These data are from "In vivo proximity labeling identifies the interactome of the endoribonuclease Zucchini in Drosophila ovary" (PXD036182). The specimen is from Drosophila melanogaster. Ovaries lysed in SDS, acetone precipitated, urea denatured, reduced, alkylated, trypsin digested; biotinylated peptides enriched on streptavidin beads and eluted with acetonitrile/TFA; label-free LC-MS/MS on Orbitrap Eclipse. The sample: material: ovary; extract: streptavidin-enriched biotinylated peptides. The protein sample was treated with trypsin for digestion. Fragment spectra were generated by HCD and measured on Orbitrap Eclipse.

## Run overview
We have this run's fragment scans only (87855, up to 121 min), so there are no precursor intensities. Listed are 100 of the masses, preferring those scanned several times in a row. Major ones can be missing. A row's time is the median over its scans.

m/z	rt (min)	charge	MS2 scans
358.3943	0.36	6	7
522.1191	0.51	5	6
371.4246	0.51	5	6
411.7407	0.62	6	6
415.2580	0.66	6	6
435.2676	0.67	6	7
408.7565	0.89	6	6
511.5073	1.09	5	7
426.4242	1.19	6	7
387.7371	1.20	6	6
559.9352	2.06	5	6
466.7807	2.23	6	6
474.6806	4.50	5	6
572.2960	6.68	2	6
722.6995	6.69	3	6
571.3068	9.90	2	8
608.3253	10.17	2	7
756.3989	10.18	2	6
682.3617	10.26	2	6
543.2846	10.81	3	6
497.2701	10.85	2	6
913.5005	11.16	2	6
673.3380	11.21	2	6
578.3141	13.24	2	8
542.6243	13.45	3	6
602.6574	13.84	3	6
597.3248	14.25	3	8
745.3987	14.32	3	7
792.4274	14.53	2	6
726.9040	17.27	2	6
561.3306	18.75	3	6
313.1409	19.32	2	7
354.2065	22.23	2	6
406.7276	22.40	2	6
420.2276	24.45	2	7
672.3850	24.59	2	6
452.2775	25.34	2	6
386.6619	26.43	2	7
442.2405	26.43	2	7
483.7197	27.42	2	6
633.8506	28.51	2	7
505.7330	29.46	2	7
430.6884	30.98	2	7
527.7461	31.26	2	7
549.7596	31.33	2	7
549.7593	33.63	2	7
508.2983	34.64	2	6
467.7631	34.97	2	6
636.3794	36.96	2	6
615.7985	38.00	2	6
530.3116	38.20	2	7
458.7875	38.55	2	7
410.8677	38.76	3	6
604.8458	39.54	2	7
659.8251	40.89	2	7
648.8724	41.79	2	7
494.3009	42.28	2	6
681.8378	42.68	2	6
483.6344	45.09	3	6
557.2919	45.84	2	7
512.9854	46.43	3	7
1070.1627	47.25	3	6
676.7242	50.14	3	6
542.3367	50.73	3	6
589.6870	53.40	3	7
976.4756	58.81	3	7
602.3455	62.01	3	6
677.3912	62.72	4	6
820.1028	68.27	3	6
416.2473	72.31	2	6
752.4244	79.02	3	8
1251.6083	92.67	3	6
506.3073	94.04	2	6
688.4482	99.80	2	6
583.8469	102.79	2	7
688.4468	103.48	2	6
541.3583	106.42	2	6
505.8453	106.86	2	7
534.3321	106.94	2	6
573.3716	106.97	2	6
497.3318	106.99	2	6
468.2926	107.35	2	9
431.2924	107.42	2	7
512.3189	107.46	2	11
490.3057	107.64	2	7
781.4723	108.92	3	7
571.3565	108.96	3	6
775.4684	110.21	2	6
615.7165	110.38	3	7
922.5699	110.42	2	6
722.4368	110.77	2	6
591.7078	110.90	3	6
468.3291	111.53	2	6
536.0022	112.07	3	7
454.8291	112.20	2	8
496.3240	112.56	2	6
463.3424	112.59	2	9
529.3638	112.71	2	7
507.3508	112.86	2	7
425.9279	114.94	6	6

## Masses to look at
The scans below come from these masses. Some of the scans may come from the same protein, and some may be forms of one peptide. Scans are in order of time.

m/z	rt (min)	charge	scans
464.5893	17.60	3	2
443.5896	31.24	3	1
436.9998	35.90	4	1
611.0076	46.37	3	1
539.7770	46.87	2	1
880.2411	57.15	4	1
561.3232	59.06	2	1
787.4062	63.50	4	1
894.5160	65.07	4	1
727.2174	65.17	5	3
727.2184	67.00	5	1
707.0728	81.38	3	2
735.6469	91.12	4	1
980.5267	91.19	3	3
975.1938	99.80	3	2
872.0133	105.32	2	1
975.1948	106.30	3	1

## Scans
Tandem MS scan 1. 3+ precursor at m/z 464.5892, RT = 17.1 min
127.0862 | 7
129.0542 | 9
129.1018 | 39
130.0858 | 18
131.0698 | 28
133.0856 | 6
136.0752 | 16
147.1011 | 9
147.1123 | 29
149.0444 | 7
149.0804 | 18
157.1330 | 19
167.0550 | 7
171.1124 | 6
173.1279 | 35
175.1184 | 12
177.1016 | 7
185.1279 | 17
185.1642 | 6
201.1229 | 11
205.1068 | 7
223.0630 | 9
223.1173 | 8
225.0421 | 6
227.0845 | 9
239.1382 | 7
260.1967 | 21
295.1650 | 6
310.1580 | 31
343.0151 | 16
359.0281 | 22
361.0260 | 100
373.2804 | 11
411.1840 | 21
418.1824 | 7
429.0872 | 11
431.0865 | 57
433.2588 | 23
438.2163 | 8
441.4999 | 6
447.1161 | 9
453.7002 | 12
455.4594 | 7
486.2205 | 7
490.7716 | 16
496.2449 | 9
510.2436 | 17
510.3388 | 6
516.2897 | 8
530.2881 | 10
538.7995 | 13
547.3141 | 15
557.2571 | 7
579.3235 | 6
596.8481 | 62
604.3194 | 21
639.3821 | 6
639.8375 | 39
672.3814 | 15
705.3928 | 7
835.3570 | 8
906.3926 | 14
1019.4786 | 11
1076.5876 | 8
Ranked matches:
1. YTNDGIQGGLLIK (0.60)
2. LADANFLKATAEK (0.10)
More than one peptide fits the precursor and some of the fragments.
Protein: GH15921p (cg16820, Q9VK11), if the peptide is right
Ion assignments (top candidate): 129.1018 y1-H2O; 130.0858 y1-NH3; 136.0752 imm. Y; 147.1123 y1; 260.1967 y2; 373.2804 y3; 906.3926 b9; 1019.4786 b10

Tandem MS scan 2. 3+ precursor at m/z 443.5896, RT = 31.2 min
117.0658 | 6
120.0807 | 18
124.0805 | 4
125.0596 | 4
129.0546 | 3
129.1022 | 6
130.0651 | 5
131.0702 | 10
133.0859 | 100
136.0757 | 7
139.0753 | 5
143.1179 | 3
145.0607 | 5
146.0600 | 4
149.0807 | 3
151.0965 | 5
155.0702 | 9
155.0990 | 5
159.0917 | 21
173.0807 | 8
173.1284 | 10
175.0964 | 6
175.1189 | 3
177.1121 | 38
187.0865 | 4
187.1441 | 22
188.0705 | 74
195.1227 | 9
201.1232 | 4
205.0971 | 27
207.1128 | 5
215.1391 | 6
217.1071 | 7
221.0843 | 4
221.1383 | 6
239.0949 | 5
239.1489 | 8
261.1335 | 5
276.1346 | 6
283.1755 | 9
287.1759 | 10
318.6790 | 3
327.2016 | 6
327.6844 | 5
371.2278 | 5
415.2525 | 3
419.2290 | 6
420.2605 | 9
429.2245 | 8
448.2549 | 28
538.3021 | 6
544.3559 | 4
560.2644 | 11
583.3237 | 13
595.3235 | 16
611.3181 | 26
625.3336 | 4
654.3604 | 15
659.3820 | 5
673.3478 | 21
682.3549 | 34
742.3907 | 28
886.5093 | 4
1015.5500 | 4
Ranked matches:
1. LSIENLDLAGKR (0.90)
Protein: Phosphoglycerate kinase (Pgk, Q01604)
Ion assignments: 173.1284 a2; 175.1189 y1; 201.1232 b2; 544.3559 y5; 659.3820 y6; 886.5093 y8; 1015.5500 y9

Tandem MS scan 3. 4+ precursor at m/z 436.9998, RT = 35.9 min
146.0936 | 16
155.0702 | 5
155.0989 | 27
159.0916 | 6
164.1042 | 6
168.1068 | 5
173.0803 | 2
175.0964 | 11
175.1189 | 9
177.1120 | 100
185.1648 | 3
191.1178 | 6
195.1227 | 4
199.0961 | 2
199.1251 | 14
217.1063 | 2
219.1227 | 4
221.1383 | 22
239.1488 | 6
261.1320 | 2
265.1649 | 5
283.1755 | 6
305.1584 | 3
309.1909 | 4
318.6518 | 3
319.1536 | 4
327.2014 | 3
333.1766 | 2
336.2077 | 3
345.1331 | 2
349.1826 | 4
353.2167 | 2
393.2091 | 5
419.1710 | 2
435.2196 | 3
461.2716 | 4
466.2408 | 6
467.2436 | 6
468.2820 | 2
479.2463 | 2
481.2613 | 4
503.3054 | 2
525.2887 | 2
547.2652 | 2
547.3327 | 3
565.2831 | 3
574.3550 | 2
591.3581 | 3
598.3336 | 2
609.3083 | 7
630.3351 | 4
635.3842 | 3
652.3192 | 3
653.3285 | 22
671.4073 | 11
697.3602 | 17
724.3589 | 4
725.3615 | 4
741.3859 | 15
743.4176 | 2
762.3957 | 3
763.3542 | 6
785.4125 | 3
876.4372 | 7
Ranked matches:
1. VLMRVDFNVPIKEGK (0.90)
Protein: Phosphoglycerate kinase (Pgk, Q01604)
Ion assignments: 185.1648 a2; 327.2014 y6-H2O++; 333.1766 y3; 336.2077 y6++; 461.2716 y4; 574.3550 y5; 671.4073 y6

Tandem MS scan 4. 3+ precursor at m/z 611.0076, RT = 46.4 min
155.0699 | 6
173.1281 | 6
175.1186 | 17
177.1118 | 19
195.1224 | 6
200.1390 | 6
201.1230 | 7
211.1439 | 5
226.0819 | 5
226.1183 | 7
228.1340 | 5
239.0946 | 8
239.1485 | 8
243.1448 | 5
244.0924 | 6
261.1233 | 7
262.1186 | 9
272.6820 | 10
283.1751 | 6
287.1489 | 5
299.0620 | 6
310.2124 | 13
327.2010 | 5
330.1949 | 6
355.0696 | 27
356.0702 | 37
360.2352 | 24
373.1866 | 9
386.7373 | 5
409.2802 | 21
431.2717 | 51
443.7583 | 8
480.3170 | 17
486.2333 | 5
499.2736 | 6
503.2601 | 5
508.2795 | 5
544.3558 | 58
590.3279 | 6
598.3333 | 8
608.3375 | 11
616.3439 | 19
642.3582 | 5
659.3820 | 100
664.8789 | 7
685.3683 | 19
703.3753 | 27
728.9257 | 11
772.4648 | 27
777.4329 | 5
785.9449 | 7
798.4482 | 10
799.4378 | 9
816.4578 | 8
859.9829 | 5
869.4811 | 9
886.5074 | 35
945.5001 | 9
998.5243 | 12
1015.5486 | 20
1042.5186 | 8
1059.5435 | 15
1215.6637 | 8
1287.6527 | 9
Compared with scan 2, the neutral mass is about 502.25 Da heavier. Shared peaks include that scan's y1, y5, y6, y8 and y9. Shifted by that mass: that scan's b2 to 703.3753 (b6 here).
Ranked matches:
1. (+42.01)-AFNKLSIENLDLAGKR (0.99)
Protein: Phosphoglycerate kinase (Pgk, Q01604)
Ion assignments: 173.1281 int LS-CO; 175.1186 y1; 200.1390 int NL-CO; 201.1230 int LS; 226.0819 int EN-H2O; 228.1340 int NL; 243.1448 int NK; 244.0924 int EN; 261.1233 b2; 262.1186 int FN; 272.6820 y5++; 330.1949 y6++; 360.2352 y3; 386.7373 y7++; 431.2717 y4; 443.7583 y8++; 486.2333 b4-NH3; 499.2736 y9-H2O++; 503.2601 b4; 508.2795 y9++; 544.3558 y5; 598.3333 b5-H2O; 608.3375 y11++; 616.3439 b5; 642.3582 y6-NH3; 659.3820 y6; 664.8789 y12++; 685.3683 b6-H2O; 703.3753 b6; 728.9257 y13++; 772.4648 y7; 777.4329 y14-NH3++; 785.9449 y14++; 798.4482 b7-H2O; 799.4378 b7-NH3; 816.4578 b7; 869.4811 y8-NH3; 886.5074 y8; 945.5001 b8; 998.5243 y9-NH3; 1015.5486 y9; 1042.5186 b9-NH3; 1059.5435 b9; 1215.6637 y11; 1287.6527 b11

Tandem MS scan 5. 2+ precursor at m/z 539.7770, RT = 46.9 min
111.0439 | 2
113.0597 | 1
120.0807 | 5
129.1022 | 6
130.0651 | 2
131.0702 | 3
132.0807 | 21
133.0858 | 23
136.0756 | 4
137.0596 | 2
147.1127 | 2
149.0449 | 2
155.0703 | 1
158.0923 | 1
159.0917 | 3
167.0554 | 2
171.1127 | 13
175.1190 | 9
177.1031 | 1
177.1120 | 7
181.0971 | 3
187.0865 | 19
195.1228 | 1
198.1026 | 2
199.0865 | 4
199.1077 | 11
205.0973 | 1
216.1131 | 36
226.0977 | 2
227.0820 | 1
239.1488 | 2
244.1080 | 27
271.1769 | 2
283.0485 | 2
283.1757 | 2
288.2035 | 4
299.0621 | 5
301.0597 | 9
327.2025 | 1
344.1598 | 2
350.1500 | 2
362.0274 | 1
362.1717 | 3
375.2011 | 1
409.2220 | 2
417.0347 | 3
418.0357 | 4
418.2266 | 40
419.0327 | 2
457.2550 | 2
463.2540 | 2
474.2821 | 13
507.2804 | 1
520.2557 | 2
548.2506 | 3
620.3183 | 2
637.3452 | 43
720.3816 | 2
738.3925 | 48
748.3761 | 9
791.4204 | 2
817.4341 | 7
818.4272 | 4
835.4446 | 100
Ranked matches:
1. GWPTYWIR (0.99)
Protein: LD21615p (Dmel\CG2875, Q9W4R1)
Ion assignments: 136.0756 imm. Y; 158.0923 y1-NH3; 159.0917 imm. W; 171.1127 int PT-CO; 175.1190 y1; 181.0971 int PT-H2O; 199.1077 int PT; 216.1131 a2; 226.0977 b2-H2O; 244.1080 b2; 271.1769 y2-NH3; 288.2035 y2; 344.1598 int PTY-H2O; 350.1500 int YW; 362.1717 int PTY; 409.2220 y6-H2O++; 418.2266 y6++; 457.2550 y3-NH3; 474.2821 y3; 548.2506 int WPTY; 620.3183 y4-NH3; 637.3452 y4; 720.3816 y5-H2O; 738.3925 y5; 817.4341 y6-H2O; 818.4272 y6-NH3; 835.4446 y6

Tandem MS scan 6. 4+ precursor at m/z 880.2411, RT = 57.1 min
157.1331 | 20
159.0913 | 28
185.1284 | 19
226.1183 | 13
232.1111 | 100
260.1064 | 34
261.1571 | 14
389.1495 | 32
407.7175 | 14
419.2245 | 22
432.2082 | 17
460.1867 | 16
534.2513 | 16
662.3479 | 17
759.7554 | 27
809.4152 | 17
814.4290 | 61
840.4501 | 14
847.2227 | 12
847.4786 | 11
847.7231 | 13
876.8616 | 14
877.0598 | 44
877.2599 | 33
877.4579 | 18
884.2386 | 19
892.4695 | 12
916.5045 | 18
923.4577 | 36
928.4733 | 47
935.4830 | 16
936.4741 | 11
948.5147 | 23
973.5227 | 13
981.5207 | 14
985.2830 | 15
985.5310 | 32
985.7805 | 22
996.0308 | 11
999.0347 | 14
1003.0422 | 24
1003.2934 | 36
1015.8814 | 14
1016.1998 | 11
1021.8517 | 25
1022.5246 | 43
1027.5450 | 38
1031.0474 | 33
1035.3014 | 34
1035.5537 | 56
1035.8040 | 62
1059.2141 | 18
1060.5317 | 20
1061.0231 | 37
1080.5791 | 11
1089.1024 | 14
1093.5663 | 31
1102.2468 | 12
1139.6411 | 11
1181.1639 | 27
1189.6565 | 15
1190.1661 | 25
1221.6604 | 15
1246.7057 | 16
Ranked matches:
1. ALTGGIAMLFKKNKVTQLTGFGTIVNPNEVEVK (0.60)
Protein: Dihydrolipoyl dehydrogenase (Dld, Q9VVL7), if the peptide is right
Ion assignments: 157.1331 a2; 185.1284 b2; 407.7175 y7++; 759.7554 b22+++; 814.4290 y7; 928.4733 y8; 973.5227 y18++; 1027.5450 y9; 1181.1639 b23-NH3++; 1189.6565 b23++; 1190.1661 b23++ isotope

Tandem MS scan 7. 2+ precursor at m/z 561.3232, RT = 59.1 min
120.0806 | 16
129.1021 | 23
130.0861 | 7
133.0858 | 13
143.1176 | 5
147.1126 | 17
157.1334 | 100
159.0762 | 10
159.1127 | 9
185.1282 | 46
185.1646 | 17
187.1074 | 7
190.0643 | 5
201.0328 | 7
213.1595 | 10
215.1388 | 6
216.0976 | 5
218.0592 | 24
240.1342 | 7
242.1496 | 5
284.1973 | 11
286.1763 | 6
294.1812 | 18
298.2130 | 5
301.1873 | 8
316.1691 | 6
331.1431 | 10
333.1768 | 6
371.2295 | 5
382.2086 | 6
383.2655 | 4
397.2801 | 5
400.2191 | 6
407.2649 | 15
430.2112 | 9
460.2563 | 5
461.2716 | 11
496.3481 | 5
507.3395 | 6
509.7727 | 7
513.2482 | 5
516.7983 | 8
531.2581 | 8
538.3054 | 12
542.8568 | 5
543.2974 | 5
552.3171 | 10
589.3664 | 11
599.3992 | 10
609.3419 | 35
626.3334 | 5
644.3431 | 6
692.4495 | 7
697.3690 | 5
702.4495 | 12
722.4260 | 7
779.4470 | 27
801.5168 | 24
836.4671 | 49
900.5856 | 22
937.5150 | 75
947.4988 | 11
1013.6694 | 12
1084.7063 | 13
Ranked matches:
1. ALTGGIAMLFK (0.99)
Protein: Dihydrolipoyl dehydrogenase (Dld, Q9VVL7)
Ion assignments: 120.0806 imm. F; 129.1021 y1-H2O; 130.0861 y1-NH3; 147.1126 y1; 157.1334 a2; 159.0762 int TG; 185.1282 b2; 215.1388 int LT; 216.0976 int TGG; 242.1496 int GIA; 286.1763 b3; 294.1812 y2; 316.1691 int IAM; 382.2086 b5-H2O; 400.2191 b5; 407.2649 y3; 460.2563 y9-H2O++; 516.7983 y10-H2O++; 538.3054 y4; 552.3171 p-H2O++; 609.3419 y5; 697.3690 b8-H2O; 722.4260 y6; 779.4470 y7; 836.4671 y8; 937.5150 y9
Likely also present: GC(+57.02)IVDANMSVLALVVLKKGEK, charge 4, m/z 561.82; its peaks: 218.0592 b2; 331.1431 b3; 333.1768 y3; 430.2112 b4; 461.2716 y4; 589.3664 y5; 702.4495 y6; 801.5168 y7; 900.5856 y8; 1013.6694 y9; 1084.7063 y10

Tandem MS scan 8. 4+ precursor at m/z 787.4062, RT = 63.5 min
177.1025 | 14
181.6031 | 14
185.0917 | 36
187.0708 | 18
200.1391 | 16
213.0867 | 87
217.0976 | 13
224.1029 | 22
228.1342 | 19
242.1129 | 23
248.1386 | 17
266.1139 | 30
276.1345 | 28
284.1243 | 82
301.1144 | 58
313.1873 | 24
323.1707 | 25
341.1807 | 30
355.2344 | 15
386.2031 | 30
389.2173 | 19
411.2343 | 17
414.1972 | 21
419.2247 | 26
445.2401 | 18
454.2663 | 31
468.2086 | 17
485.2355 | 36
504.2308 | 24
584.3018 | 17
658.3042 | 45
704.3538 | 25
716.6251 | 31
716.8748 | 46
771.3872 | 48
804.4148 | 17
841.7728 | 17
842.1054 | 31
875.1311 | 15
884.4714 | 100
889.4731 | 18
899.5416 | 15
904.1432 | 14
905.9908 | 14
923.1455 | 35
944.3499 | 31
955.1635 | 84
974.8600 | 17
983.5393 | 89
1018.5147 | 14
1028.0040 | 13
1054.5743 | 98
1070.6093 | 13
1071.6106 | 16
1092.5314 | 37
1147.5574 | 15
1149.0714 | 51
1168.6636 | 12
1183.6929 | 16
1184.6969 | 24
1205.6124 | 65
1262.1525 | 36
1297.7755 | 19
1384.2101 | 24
Ranked matches:
1. DPAPGSVILLENVRFYVEEEGKGLDASGGK (0.90)
Protein: Phosphoglycerate kinase (Pgk, Q01604)
Ion assignments: 185.0917 a2; 213.0867 b2; 224.1029 int PGS-H2O; 242.1129 int PGS; 266.1139 b3-H2O; 284.1243 b3; 323.1707 int PAPG; 341.1807 int PGSV; 419.2247 y5; 445.2401 y10++; 454.2663 int PGSVI; 704.3538 y8; 716.6251 y27++++; 716.8748 y27++++ isotope; 841.7728 y23+++; 842.1054 y23+++ isotope; 889.4731 y10; 955.1635 y27+++; 1018.5147 y11; 1028.0040 y19++; 1092.5314 y20++; 1147.5574 y12; 1149.0714 y21++; 1205.6124 y22++; 1262.1525 y23++

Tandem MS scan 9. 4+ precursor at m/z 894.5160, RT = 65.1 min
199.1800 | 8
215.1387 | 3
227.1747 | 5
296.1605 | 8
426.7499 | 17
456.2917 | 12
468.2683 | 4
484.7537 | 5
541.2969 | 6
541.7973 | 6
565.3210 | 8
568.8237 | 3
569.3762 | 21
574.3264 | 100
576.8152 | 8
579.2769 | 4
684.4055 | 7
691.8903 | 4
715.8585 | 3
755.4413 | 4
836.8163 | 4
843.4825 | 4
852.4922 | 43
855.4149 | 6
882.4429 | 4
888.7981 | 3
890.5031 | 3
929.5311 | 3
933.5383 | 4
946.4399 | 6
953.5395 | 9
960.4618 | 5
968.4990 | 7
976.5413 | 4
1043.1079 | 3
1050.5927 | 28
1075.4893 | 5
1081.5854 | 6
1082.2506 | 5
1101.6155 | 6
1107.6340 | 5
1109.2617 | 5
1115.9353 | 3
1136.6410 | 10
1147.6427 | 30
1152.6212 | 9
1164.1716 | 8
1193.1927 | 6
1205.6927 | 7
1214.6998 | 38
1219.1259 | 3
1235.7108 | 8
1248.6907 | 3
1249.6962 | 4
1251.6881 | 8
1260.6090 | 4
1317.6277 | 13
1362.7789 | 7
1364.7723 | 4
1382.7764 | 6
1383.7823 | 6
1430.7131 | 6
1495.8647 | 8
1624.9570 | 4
Ranked matches:
1. LLTQARPQLDVFLKYAKVELTPPTPADIPAIR (0.99)
Protein: ATP synthase subunit g (ATPsynG, Q9VKM3)
Ion assignments: 199.1800 a2; 215.1387 int LT; 227.1747 b2; 296.1605 int TPP; 426.7499 y8++; 456.2917 y4; 468.2683 y9-H2O++; 565.3210 y11-H2O++; 568.8237 b10++; 569.3762 y5; 574.3264 y11++; 579.2769 int PPTPAD; 684.4055 y6; 691.8903 b12++; 755.4413 y7; 852.4922 y8; 929.5311 b16++; 953.5395 y9; 976.5413 y18++; 1043.1079 b18++; 1050.5927 y10; 1107.6340 b19++; 1136.6410 b10; 1147.6427 y11; 1164.1716 b20++; 1205.6927 b21-H2O++; 1214.6998 b21++; 1235.7108 b11; 1248.6907 y12; 1249.6962 y12 isotope; 1364.7723 b12-H2O; 1382.7764 b12; 1383.7823 b12 isotope; 1495.8647 b13
Likely also present: MRYVAAYLLAVLGGKDSPANSDLEK, charge 3, m/z 894.47; its peaks: 855.4149 b7; 960.4618 y9; 968.4990 b8; 1075.4893 y10; 1081.5854 b9; 1152.6212 b10; 1251.6881 b11; 1260.6090 y12; 1317.6277 y13; 1430.7131 y14

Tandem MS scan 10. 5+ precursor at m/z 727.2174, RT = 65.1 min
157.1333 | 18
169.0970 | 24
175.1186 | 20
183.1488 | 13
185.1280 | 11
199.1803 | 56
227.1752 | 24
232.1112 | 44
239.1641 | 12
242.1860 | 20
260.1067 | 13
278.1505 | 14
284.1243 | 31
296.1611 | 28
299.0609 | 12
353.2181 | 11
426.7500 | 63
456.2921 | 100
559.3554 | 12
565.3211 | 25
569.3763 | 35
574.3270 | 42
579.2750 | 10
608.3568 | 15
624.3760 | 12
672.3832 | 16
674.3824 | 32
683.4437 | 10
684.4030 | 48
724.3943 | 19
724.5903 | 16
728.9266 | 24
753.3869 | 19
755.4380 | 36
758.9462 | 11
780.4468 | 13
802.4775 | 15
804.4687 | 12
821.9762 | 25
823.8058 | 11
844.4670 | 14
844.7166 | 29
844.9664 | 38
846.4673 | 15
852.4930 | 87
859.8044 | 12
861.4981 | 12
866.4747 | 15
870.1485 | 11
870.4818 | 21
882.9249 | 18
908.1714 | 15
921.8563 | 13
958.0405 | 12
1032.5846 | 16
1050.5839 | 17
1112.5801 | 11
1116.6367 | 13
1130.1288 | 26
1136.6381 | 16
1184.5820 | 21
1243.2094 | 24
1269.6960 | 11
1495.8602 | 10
Ranked matches:
1. LLTQARPQLDVFLK(+57.02)YAKVELTPPTPADIPAIR (0.35)
Protein: ATP synthase subunit g (ATPsynG, Q9VKM3), if the peptide is right
Ion assignments: 157.1333 int AI-CO; 169.0970 int PA; 175.1186 y1; 185.1280 int AI; 199.1803 a2; 227.1752 b2; 278.1505 int TPP-H2O; 284.1243 int PAD; 296.1611 int TPP; 426.7500 y8++; 456.2921 y4; 565.3211 y11-H2O++; 569.3763 y5; 574.3270 y11++; 579.2750 int PPTPAD; 672.3832 y13-H2O++; 684.4030 y6; 755.4380 y7; 852.4930 y8; 861.4981 b22+++; 958.0405 b16++; 1032.5846 y10-H2O; 1050.5839 y10; 1116.6367 y20-H2O++; 1136.6381 b10; 1243.2094 b21++; 1495.8602 b13

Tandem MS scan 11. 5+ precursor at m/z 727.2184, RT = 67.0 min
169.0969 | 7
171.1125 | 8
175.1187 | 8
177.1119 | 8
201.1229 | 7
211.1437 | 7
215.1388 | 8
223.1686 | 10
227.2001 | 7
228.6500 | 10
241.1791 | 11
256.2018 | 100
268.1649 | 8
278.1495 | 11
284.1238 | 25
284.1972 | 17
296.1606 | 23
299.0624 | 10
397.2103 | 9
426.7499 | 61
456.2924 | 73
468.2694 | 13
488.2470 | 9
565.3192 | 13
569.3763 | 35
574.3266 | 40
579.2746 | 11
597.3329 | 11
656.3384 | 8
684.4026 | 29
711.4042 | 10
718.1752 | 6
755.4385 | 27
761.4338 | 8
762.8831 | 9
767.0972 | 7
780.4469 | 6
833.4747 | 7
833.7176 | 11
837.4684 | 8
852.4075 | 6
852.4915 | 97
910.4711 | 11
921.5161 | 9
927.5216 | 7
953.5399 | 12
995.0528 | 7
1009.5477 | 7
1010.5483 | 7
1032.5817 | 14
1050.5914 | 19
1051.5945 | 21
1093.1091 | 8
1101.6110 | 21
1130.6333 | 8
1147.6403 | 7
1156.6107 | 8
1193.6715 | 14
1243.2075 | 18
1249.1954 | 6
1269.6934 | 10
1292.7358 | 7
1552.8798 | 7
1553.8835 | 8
Ranked matches:
1. (+57.02)-LLTQARPQLDVFLKYAKVELTPPTPADIPAIR (0.40)
Protein: ATP synthase subunit g (ATPsynG, Q9VKM3), if the peptide is right
Ion assignments: 169.0969 int PA; 171.1125 b1; 175.1187 y1; 211.1437 int IP; 215.1388 int LT; 228.6500 y4++; 256.2018 a2; 278.1495 int TPP-H2O; 284.1238 int PAD; 284.1972 b2; 296.1606 int TPP; 397.2103 int TPPT; 426.7499 y8++; 456.2924 y4; 468.2694 y9-H2O++; 565.3192 y11-H2O++; 569.3763 y5; 574.3266 y11++; 579.2746 int PPTPAD; 597.3329 b10++; 684.4026 y6; 711.4042 b12-H2O++; 755.4385 y7; 852.4915 y8; 927.5216 b24+++; 953.5399 y9; 1032.5817 y10-H2O; 1050.5914 y10; 1051.5945 y10 isotope; 1147.6403 y11; 1193.6715 b10; 1243.2075 b21++; 1292.7358 b11; 1552.8798 b13; 1553.8835 b13 isotope

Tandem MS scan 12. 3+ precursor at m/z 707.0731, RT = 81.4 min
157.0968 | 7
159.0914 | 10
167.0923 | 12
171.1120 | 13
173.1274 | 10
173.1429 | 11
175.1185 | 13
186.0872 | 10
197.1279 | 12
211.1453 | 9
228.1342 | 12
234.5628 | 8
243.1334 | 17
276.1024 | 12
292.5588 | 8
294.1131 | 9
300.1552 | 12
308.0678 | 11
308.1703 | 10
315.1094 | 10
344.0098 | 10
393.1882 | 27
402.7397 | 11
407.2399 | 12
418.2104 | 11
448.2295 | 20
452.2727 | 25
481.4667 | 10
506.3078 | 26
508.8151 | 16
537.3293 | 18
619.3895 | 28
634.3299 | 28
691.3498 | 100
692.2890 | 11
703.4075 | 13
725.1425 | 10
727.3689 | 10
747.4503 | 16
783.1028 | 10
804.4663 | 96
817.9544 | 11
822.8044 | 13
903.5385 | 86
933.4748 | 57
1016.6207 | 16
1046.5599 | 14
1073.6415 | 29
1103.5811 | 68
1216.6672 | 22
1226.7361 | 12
Ranked matches:
1. H(+57.02)LVVIGAGVIGLELGSVWSR (0.50)
2. (+57.02)-HLVVIGAGVIGLELGSVWSR (0.15)
Too few site-determining ions to place the modification firmly.
Protein: Dihydrolipoyl dehydrogenase (Dld, Q9VVL7), if the peptide is right
Ion assignments (top candidate): 157.0968 int GV; 159.0914 imm. W; 167.0923 a1; 171.1120 int IG; 175.1185 y1; 186.0872 int GAG; 228.1342 int AGV; 243.1334 int LE; 300.1552 int GLE; 308.1703 b2; 402.7397 b8++; 407.2399 b3; 448.2295 y3; 452.2727 b9++; 506.3078 b4; 508.8151 b10++; 537.3293 b11++; 619.3895 b5; 634.3299 y5; 691.3498 y6; 747.4503 b7; 804.4663 b8; 903.5385 b9; 933.4748 y8; 1016.6207 b10; 1046.5599 y9; 1073.6415 b11; 1103.5811 y10; 1216.6672 y11

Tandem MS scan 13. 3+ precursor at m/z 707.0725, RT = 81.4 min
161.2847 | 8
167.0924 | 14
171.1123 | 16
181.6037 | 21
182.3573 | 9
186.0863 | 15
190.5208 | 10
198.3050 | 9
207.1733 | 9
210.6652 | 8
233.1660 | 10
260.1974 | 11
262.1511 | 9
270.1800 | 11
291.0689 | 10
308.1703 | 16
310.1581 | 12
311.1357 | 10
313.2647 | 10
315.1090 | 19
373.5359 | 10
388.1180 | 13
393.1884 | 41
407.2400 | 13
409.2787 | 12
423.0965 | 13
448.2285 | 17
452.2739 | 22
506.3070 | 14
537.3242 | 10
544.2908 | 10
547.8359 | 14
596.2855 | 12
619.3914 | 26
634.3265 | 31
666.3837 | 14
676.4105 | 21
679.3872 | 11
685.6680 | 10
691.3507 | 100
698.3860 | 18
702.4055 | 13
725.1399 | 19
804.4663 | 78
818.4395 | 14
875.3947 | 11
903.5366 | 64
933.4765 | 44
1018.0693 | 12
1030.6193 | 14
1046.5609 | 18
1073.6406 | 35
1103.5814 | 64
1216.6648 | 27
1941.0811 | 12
Ranked matches:
1. H(+57.02)LVVIGAGVIGLELGSVWSR (0.45)
2. (+57.02)-HLVVIGAGVIGLELGSVWSR (0.25)
Too few site-determining ions to place the modification firmly.
Protein: Dihydrolipoyl dehydrogenase (Dld, Q9VVL7), if the peptide is right
Ion assignments (top candidate): 167.0924 a1; 171.1123 int IG; 186.0863 int GAG; 262.1511 y2; 270.1800 int VIG; 308.1703 b2; 407.2400 b3; 448.2285 y3; 452.2739 b9++; 506.3070 b4; 537.3242 b11++; 619.3914 b5; 634.3265 y5; 676.4105 b6; 691.3507 y6; 804.4663 b8; 903.5366 b9; 933.4765 y8; 1046.5609 y9; 1073.6406 b11; 1103.5814 y10; 1216.6648 y11

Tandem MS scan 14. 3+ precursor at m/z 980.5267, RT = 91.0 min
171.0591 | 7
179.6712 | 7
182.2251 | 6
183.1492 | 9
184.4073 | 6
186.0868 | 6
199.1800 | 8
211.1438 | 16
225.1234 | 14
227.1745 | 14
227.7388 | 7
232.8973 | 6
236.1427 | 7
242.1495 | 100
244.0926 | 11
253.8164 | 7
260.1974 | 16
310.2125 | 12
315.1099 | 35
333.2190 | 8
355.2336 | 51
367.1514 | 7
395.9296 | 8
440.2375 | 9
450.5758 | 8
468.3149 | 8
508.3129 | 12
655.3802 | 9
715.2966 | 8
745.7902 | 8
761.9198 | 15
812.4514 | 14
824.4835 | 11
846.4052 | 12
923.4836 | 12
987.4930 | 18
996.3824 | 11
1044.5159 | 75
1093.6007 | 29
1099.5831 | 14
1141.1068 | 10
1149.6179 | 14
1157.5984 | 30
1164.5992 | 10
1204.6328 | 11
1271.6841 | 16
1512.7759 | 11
Ranked matches:
1. IQLIENLLDKVNEM(+15.99)IIGGGM(+15.99)AFTFLK (0.90)
Protein: Phosphoglycerate kinase (Pgk, Q01604)
Ion assignments: 199.1800 int LI-CO; 225.1234 b2-NH3; 227.1745 int LI; 242.1495 b2; 244.0926 int EN; 260.1974 y2; 355.2336 b3; 468.3149 b4; 508.3129 y4; 655.3802 y5; 761.9198 b13++; 824.4835 b7; 987.4930 y9; 1044.5159 y10; 1093.6007 y11-CH4SO; 1157.5984 y11

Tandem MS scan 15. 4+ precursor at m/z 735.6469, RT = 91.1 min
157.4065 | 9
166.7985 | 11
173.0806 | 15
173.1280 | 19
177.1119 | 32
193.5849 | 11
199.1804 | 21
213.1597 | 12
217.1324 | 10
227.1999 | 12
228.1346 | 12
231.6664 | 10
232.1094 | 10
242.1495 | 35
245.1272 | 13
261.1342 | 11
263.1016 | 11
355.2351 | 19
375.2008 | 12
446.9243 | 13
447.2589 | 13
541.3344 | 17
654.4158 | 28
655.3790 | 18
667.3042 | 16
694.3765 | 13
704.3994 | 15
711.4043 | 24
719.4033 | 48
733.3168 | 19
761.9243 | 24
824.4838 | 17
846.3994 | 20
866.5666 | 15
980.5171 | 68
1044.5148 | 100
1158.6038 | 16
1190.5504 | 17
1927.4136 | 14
Same neutral mass as scan 14, in a different charge state and at about the same time. Recurring here: that scan's b2, b3, b7, b13++, y5 and y10.
Ranked matches:
1. IQLIENLLDKVNEM(+15.99)IIGGGM(+15.99)AFTFLK (0.90)
Protein: Phosphoglycerate kinase (Pgk, Q01604)
Ion assignments: 228.1346 int IGG; 242.1495 b2; 355.2351 b3; 655.3790 y5; 694.3765 b6-NH3; 711.4043 b6; 761.9243 b13++; 824.4838 b7; 980.5171 p+++; 1044.5148 y10

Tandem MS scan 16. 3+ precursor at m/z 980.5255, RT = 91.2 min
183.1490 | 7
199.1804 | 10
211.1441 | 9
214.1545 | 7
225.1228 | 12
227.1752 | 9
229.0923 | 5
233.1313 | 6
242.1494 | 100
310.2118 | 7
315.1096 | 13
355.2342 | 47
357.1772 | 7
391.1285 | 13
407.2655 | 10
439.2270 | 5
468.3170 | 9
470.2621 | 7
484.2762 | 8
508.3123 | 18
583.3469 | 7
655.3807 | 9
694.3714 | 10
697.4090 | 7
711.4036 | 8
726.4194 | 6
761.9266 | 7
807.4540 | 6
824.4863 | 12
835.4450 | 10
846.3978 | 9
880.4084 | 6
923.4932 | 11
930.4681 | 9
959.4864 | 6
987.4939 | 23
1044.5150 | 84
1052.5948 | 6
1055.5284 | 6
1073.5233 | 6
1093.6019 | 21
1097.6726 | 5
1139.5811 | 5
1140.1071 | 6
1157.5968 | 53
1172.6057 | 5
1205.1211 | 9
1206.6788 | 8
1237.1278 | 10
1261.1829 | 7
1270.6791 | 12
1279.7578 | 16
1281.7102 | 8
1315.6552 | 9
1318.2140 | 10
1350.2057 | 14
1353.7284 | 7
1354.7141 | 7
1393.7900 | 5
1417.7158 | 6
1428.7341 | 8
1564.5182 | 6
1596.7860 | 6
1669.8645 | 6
The same precursor as scan 14 and at about the same time. Recurring here: that scan's b4, b7, b13++, y4, y5, y9, y10 and y11.
Ranked matches:
1. IQLIENLLDKVNEM(+15.99)IIGGGM(+15.99)AFTFLK (0.99)
Protein: Phosphoglycerate kinase (Pgk, Q01604)
Ion assignments: 199.1804 int LI-CO; 214.1545 a2; 225.1228 b2-NH3; 227.1752 int LI; 242.1494 b2; 355.2342 b3; 357.1772 int IEN; 391.1285 int NEM(+15.99); 407.2655 y3; 468.3170 b4; 470.2621 int LIEN; 484.2762 int QLIE; 508.3123 y4; 655.3807 y5; 694.3714 b6-NH3; 697.4090 b12++; 711.4036 b6; 726.4194 y6; 761.9266 b13++; 807.4540 b7-NH3; 824.4863 b7; 835.4450 b14++; 923.4932 y9-CH4SO; 930.4681 y8; 987.4939 y9; 1044.5150 y10; 1052.5948 b9; 1093.6019 y11-CH4SO; 1139.5811 y11-H2O; 1157.5968 y11; 1206.6788 y12-CH4SO; 1270.6791 y12; 1279.7578 b11; 1353.7284 y13-CH4SO; 1393.7900 b12; 1417.7158 y13; 1669.8645 b14

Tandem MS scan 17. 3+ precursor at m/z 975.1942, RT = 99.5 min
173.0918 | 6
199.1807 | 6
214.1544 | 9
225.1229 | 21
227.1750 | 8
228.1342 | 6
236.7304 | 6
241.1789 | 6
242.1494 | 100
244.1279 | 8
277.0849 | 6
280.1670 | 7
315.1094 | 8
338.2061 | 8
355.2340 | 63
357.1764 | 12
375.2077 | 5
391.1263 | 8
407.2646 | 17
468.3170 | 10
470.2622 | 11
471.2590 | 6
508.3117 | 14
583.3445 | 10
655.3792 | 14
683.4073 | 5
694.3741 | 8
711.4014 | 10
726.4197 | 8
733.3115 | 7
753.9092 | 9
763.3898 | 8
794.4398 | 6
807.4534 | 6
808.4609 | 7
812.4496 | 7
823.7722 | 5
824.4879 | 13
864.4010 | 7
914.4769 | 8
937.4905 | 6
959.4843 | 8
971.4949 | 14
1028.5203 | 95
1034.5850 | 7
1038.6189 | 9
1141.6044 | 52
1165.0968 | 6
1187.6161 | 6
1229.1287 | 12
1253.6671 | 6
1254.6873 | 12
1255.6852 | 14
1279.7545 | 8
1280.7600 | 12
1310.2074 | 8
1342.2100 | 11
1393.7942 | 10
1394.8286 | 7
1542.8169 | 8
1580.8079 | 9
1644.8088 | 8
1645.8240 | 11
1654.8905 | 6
Compared with scan 16, the neutral mass is about 15.99 Da lighter. Recurring here: that scan's b6, b7, b11, b12, y3, y4, y5 and y6. Shifted by that mass: that scan's y8 to 914.4769, y9 to 971.4949, y10 to 1028.5203, y11 to 1141.6044, y12 to 1254.6873.
Ranked matches:
1. IQLIENLLDKVNEM(+15.99)IIGGGMAFTFLK (0.99)
Protein: Phosphoglycerate kinase (Pgk, Q01604)
Ion assignments: 199.1807 int LI-CO; 214.1544 a2; 225.1229 b2-NH3; 227.1750 int LI; 228.1342 int NL; 242.1494 b2; 244.1279 int DK; 277.0849 int EM(+15.99); 338.2061 b3-NH3; 355.2340 b3; 357.1764 int IEN; 391.1263 int NEM(+15.99); 407.2646 y3; 468.3170 b4; 470.2622 int LIEN; 508.3117 y4; 655.3792 y5; 683.4073 a6; 694.3741 b6-NH3; 711.4014 b6; 726.4197 y6; 807.4534 b7-NH3; 824.4879 b7; 914.4769 y8; 937.4905 y25+++; 971.4949 y9; 1028.5203 y10; 1034.5850 b9-H2O; 1141.6044 y11; 1254.6873 y12; 1255.6852 y12 isotope; 1279.7545 b11; 1280.7600 b11 isotope; 1393.7942 b12; 1580.8079 y15-CH4SO; 1644.8088 y15; 1645.8240 y15 isotope

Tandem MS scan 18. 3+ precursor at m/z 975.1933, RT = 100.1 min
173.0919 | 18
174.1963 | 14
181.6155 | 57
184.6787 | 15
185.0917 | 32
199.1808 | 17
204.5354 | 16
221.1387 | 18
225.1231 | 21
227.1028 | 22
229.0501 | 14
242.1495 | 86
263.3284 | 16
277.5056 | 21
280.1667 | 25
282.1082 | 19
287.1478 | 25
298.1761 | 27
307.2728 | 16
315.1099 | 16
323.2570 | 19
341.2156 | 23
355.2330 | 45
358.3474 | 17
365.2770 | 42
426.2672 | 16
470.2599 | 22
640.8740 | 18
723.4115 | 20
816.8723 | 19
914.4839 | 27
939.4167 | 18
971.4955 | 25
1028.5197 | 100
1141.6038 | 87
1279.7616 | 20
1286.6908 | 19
Same precursor as scan 17. Recurring here: that scan's b2, b3, b11, y8, y9, y10 and y11.
Ranked matches:
1. IQLIENLLDKVNEM(+15.99)IIGGGMAFTFLK (0.90)
Protein: Phosphoglycerate kinase (Pgk, Q01604)
Ion assignments: 225.1231 b2-NH3; 242.1495 b2; 341.2156 int NLL; 355.2330 b3; 470.2599 int LIEN; 914.4839 y8; 971.4955 y9; 1028.5197 y10; 1141.6038 y11; 1279.7616 b11

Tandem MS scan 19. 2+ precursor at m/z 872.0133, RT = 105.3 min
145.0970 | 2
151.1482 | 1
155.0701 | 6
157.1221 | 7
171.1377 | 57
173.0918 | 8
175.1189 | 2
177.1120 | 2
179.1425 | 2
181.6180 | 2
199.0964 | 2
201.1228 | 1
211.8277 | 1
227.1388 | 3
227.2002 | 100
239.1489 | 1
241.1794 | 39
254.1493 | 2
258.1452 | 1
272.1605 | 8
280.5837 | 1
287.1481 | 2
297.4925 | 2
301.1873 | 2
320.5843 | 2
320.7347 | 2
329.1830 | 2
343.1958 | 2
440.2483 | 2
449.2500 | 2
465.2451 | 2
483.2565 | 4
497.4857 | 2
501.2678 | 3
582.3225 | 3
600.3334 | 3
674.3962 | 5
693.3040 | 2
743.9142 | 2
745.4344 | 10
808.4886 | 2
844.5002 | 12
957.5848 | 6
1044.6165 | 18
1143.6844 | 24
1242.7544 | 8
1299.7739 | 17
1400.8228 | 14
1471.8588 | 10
Ranked matches:
1. TAVATGVVSLVASLLWR (0.99)
Protein: Transmembrane protein 11 homolog, mitochondrial (Pmi, Q8IQ56)
Ion assignments: 145.0970 a2; 173.0918 b2; 175.1189 y1; 254.1493 b3-H2O; 258.1452 int TGV; 272.1605 b3; 329.1830 int VATG; 343.1958 b4; 483.2565 b6-H2O; 501.2678 b6; 582.3225 b7-H2O; 600.3334 b7; 674.3962 y5; 745.4344 y6; 844.5002 y7; 957.5848 y8; 1044.6165 y9; 1143.6844 y10; 1242.7544 y11; 1299.7739 y12; 1400.8228 y13; 1471.8588 y14

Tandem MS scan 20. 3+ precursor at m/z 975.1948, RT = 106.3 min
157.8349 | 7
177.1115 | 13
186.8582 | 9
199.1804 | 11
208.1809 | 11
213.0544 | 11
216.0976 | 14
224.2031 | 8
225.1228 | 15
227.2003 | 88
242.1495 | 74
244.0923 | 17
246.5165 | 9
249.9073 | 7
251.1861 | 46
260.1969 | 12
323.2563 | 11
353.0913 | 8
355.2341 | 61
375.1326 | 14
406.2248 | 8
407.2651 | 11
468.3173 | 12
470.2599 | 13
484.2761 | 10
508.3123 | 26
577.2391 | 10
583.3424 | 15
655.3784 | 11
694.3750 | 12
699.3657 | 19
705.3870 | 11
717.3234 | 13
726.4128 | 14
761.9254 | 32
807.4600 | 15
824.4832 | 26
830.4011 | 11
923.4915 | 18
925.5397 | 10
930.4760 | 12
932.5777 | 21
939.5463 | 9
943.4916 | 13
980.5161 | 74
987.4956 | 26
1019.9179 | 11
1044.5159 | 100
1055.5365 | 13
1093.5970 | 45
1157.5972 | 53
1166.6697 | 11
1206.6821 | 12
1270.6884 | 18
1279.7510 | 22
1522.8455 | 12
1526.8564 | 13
The same precursor as scan 17, but 7 min later. A modification may sit on another residue here, which would move the fragments between the two sites. The peaks in common include that scan's b3, b4, b7, b11, y3, y4, y5 and y6.
Ranked matches:
1. IQLIENLLDKVNEMIIGGGM(+15.99)AFTFLK (0.99)
Protein: Phosphoglycerate kinase (Pgk, Q01604)
Ion assignments: 216.0976 int EN-CO; 225.1228 b2-NH3; 242.1495 b2; 244.0923 int EN; 260.1969 y2; 355.2341 b3; 375.1326 int NEM; 407.2651 y3; 468.3173 b4; 470.2599 int LIEN; 484.2761 int QLIE; 508.3123 y4; 655.3784 y5; 694.3750 b6-NH3; 726.4128 y6; 761.9254 b13++; 807.4600 b7-NH3; 824.4832 b7; 923.4915 y9-CH4SO; 930.4760 y8; 980.5161 y10-CH4SO; 987.4956 y9; 1044.5159 y10; 1093.5970 y11-CH4SO; 1157.5972 y11; 1206.6821 y12-CH4SO; 1270.6884 y12; 1279.7510 b11; 1522.8455 b13

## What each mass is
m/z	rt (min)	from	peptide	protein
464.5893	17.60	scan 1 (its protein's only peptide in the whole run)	YTNDGIQGGLLIK (uncertain)	GH15921p (Q9VK11), if the peptide is right (rests on one peptide)
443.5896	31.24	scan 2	LSIENLDLAGKR	Pgk
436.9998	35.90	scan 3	VLMRVDFNVPIKEGK	Pgk
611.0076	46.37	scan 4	(+42.01)-AFNKLSIENLDLAGKR	Pgk
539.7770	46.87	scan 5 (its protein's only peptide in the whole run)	GWPTYWIR	LD21615p (Q9W4R1) (rests on one peptide)
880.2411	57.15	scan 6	ALTGGIAMLFKKNKVTQLTGFGTIVNPNEVEVK (uncertain)	Dld, if the peptide is right
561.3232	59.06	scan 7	ALTGGIAMLFK	Dld
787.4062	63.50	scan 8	DPAPGSVILLENVRFYVEEEGKGLDASGGK	Pgk
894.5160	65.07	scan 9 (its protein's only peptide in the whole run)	LLTQARPQLDVFLKYAKVELTPPTPADIPAIR	ATPsynG (rests on one peptide)
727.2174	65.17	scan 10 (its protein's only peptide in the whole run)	LLTQARPQLDVFLK(+57.02)YAKVELTPPTPADIPAIR (only a guess)	ATPsynG, if the peptide is right (rests on one peptide)
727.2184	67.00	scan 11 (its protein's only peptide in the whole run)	(+57.02)-LLTQARPQLDVFLKYAKVELTPPTPADIPAIR (only a guess)	ATPsynG, if the peptide is right (rests on one peptide)
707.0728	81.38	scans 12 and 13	H(+57.02)LVVIGAGVIGLELGSVWSR (uncertain)	Dld, if the peptide is right
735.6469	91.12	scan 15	IQLIENLLDKVNEM(+15.99)IIGGGM(+15.99)AFTFLK	Pgk
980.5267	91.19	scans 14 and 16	IQLIENLLDKVNEM(+15.99)IIGGGM(+15.99)AFTFLK	Pgk
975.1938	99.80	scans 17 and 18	IQLIENLLDKVNEM(+15.99)IIGGGMAFTFLK	Pgk
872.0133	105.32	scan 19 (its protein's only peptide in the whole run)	TAVATGVVSLVASLLWR	Pmi (rests on one peptide)
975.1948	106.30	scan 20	IQLIENLLDKVNEMIIGGGM(+15.99)AFTFLK	Pgk

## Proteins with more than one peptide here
- Scans 2, 3, 4, 8, 14, 15, 16, 17, 18 and 20: 5 peptides of Phosphoglycerate kinase (Pgk, Q01604). These scans cover residues 2-32, 108-137 and 219-244 of its 415 residues.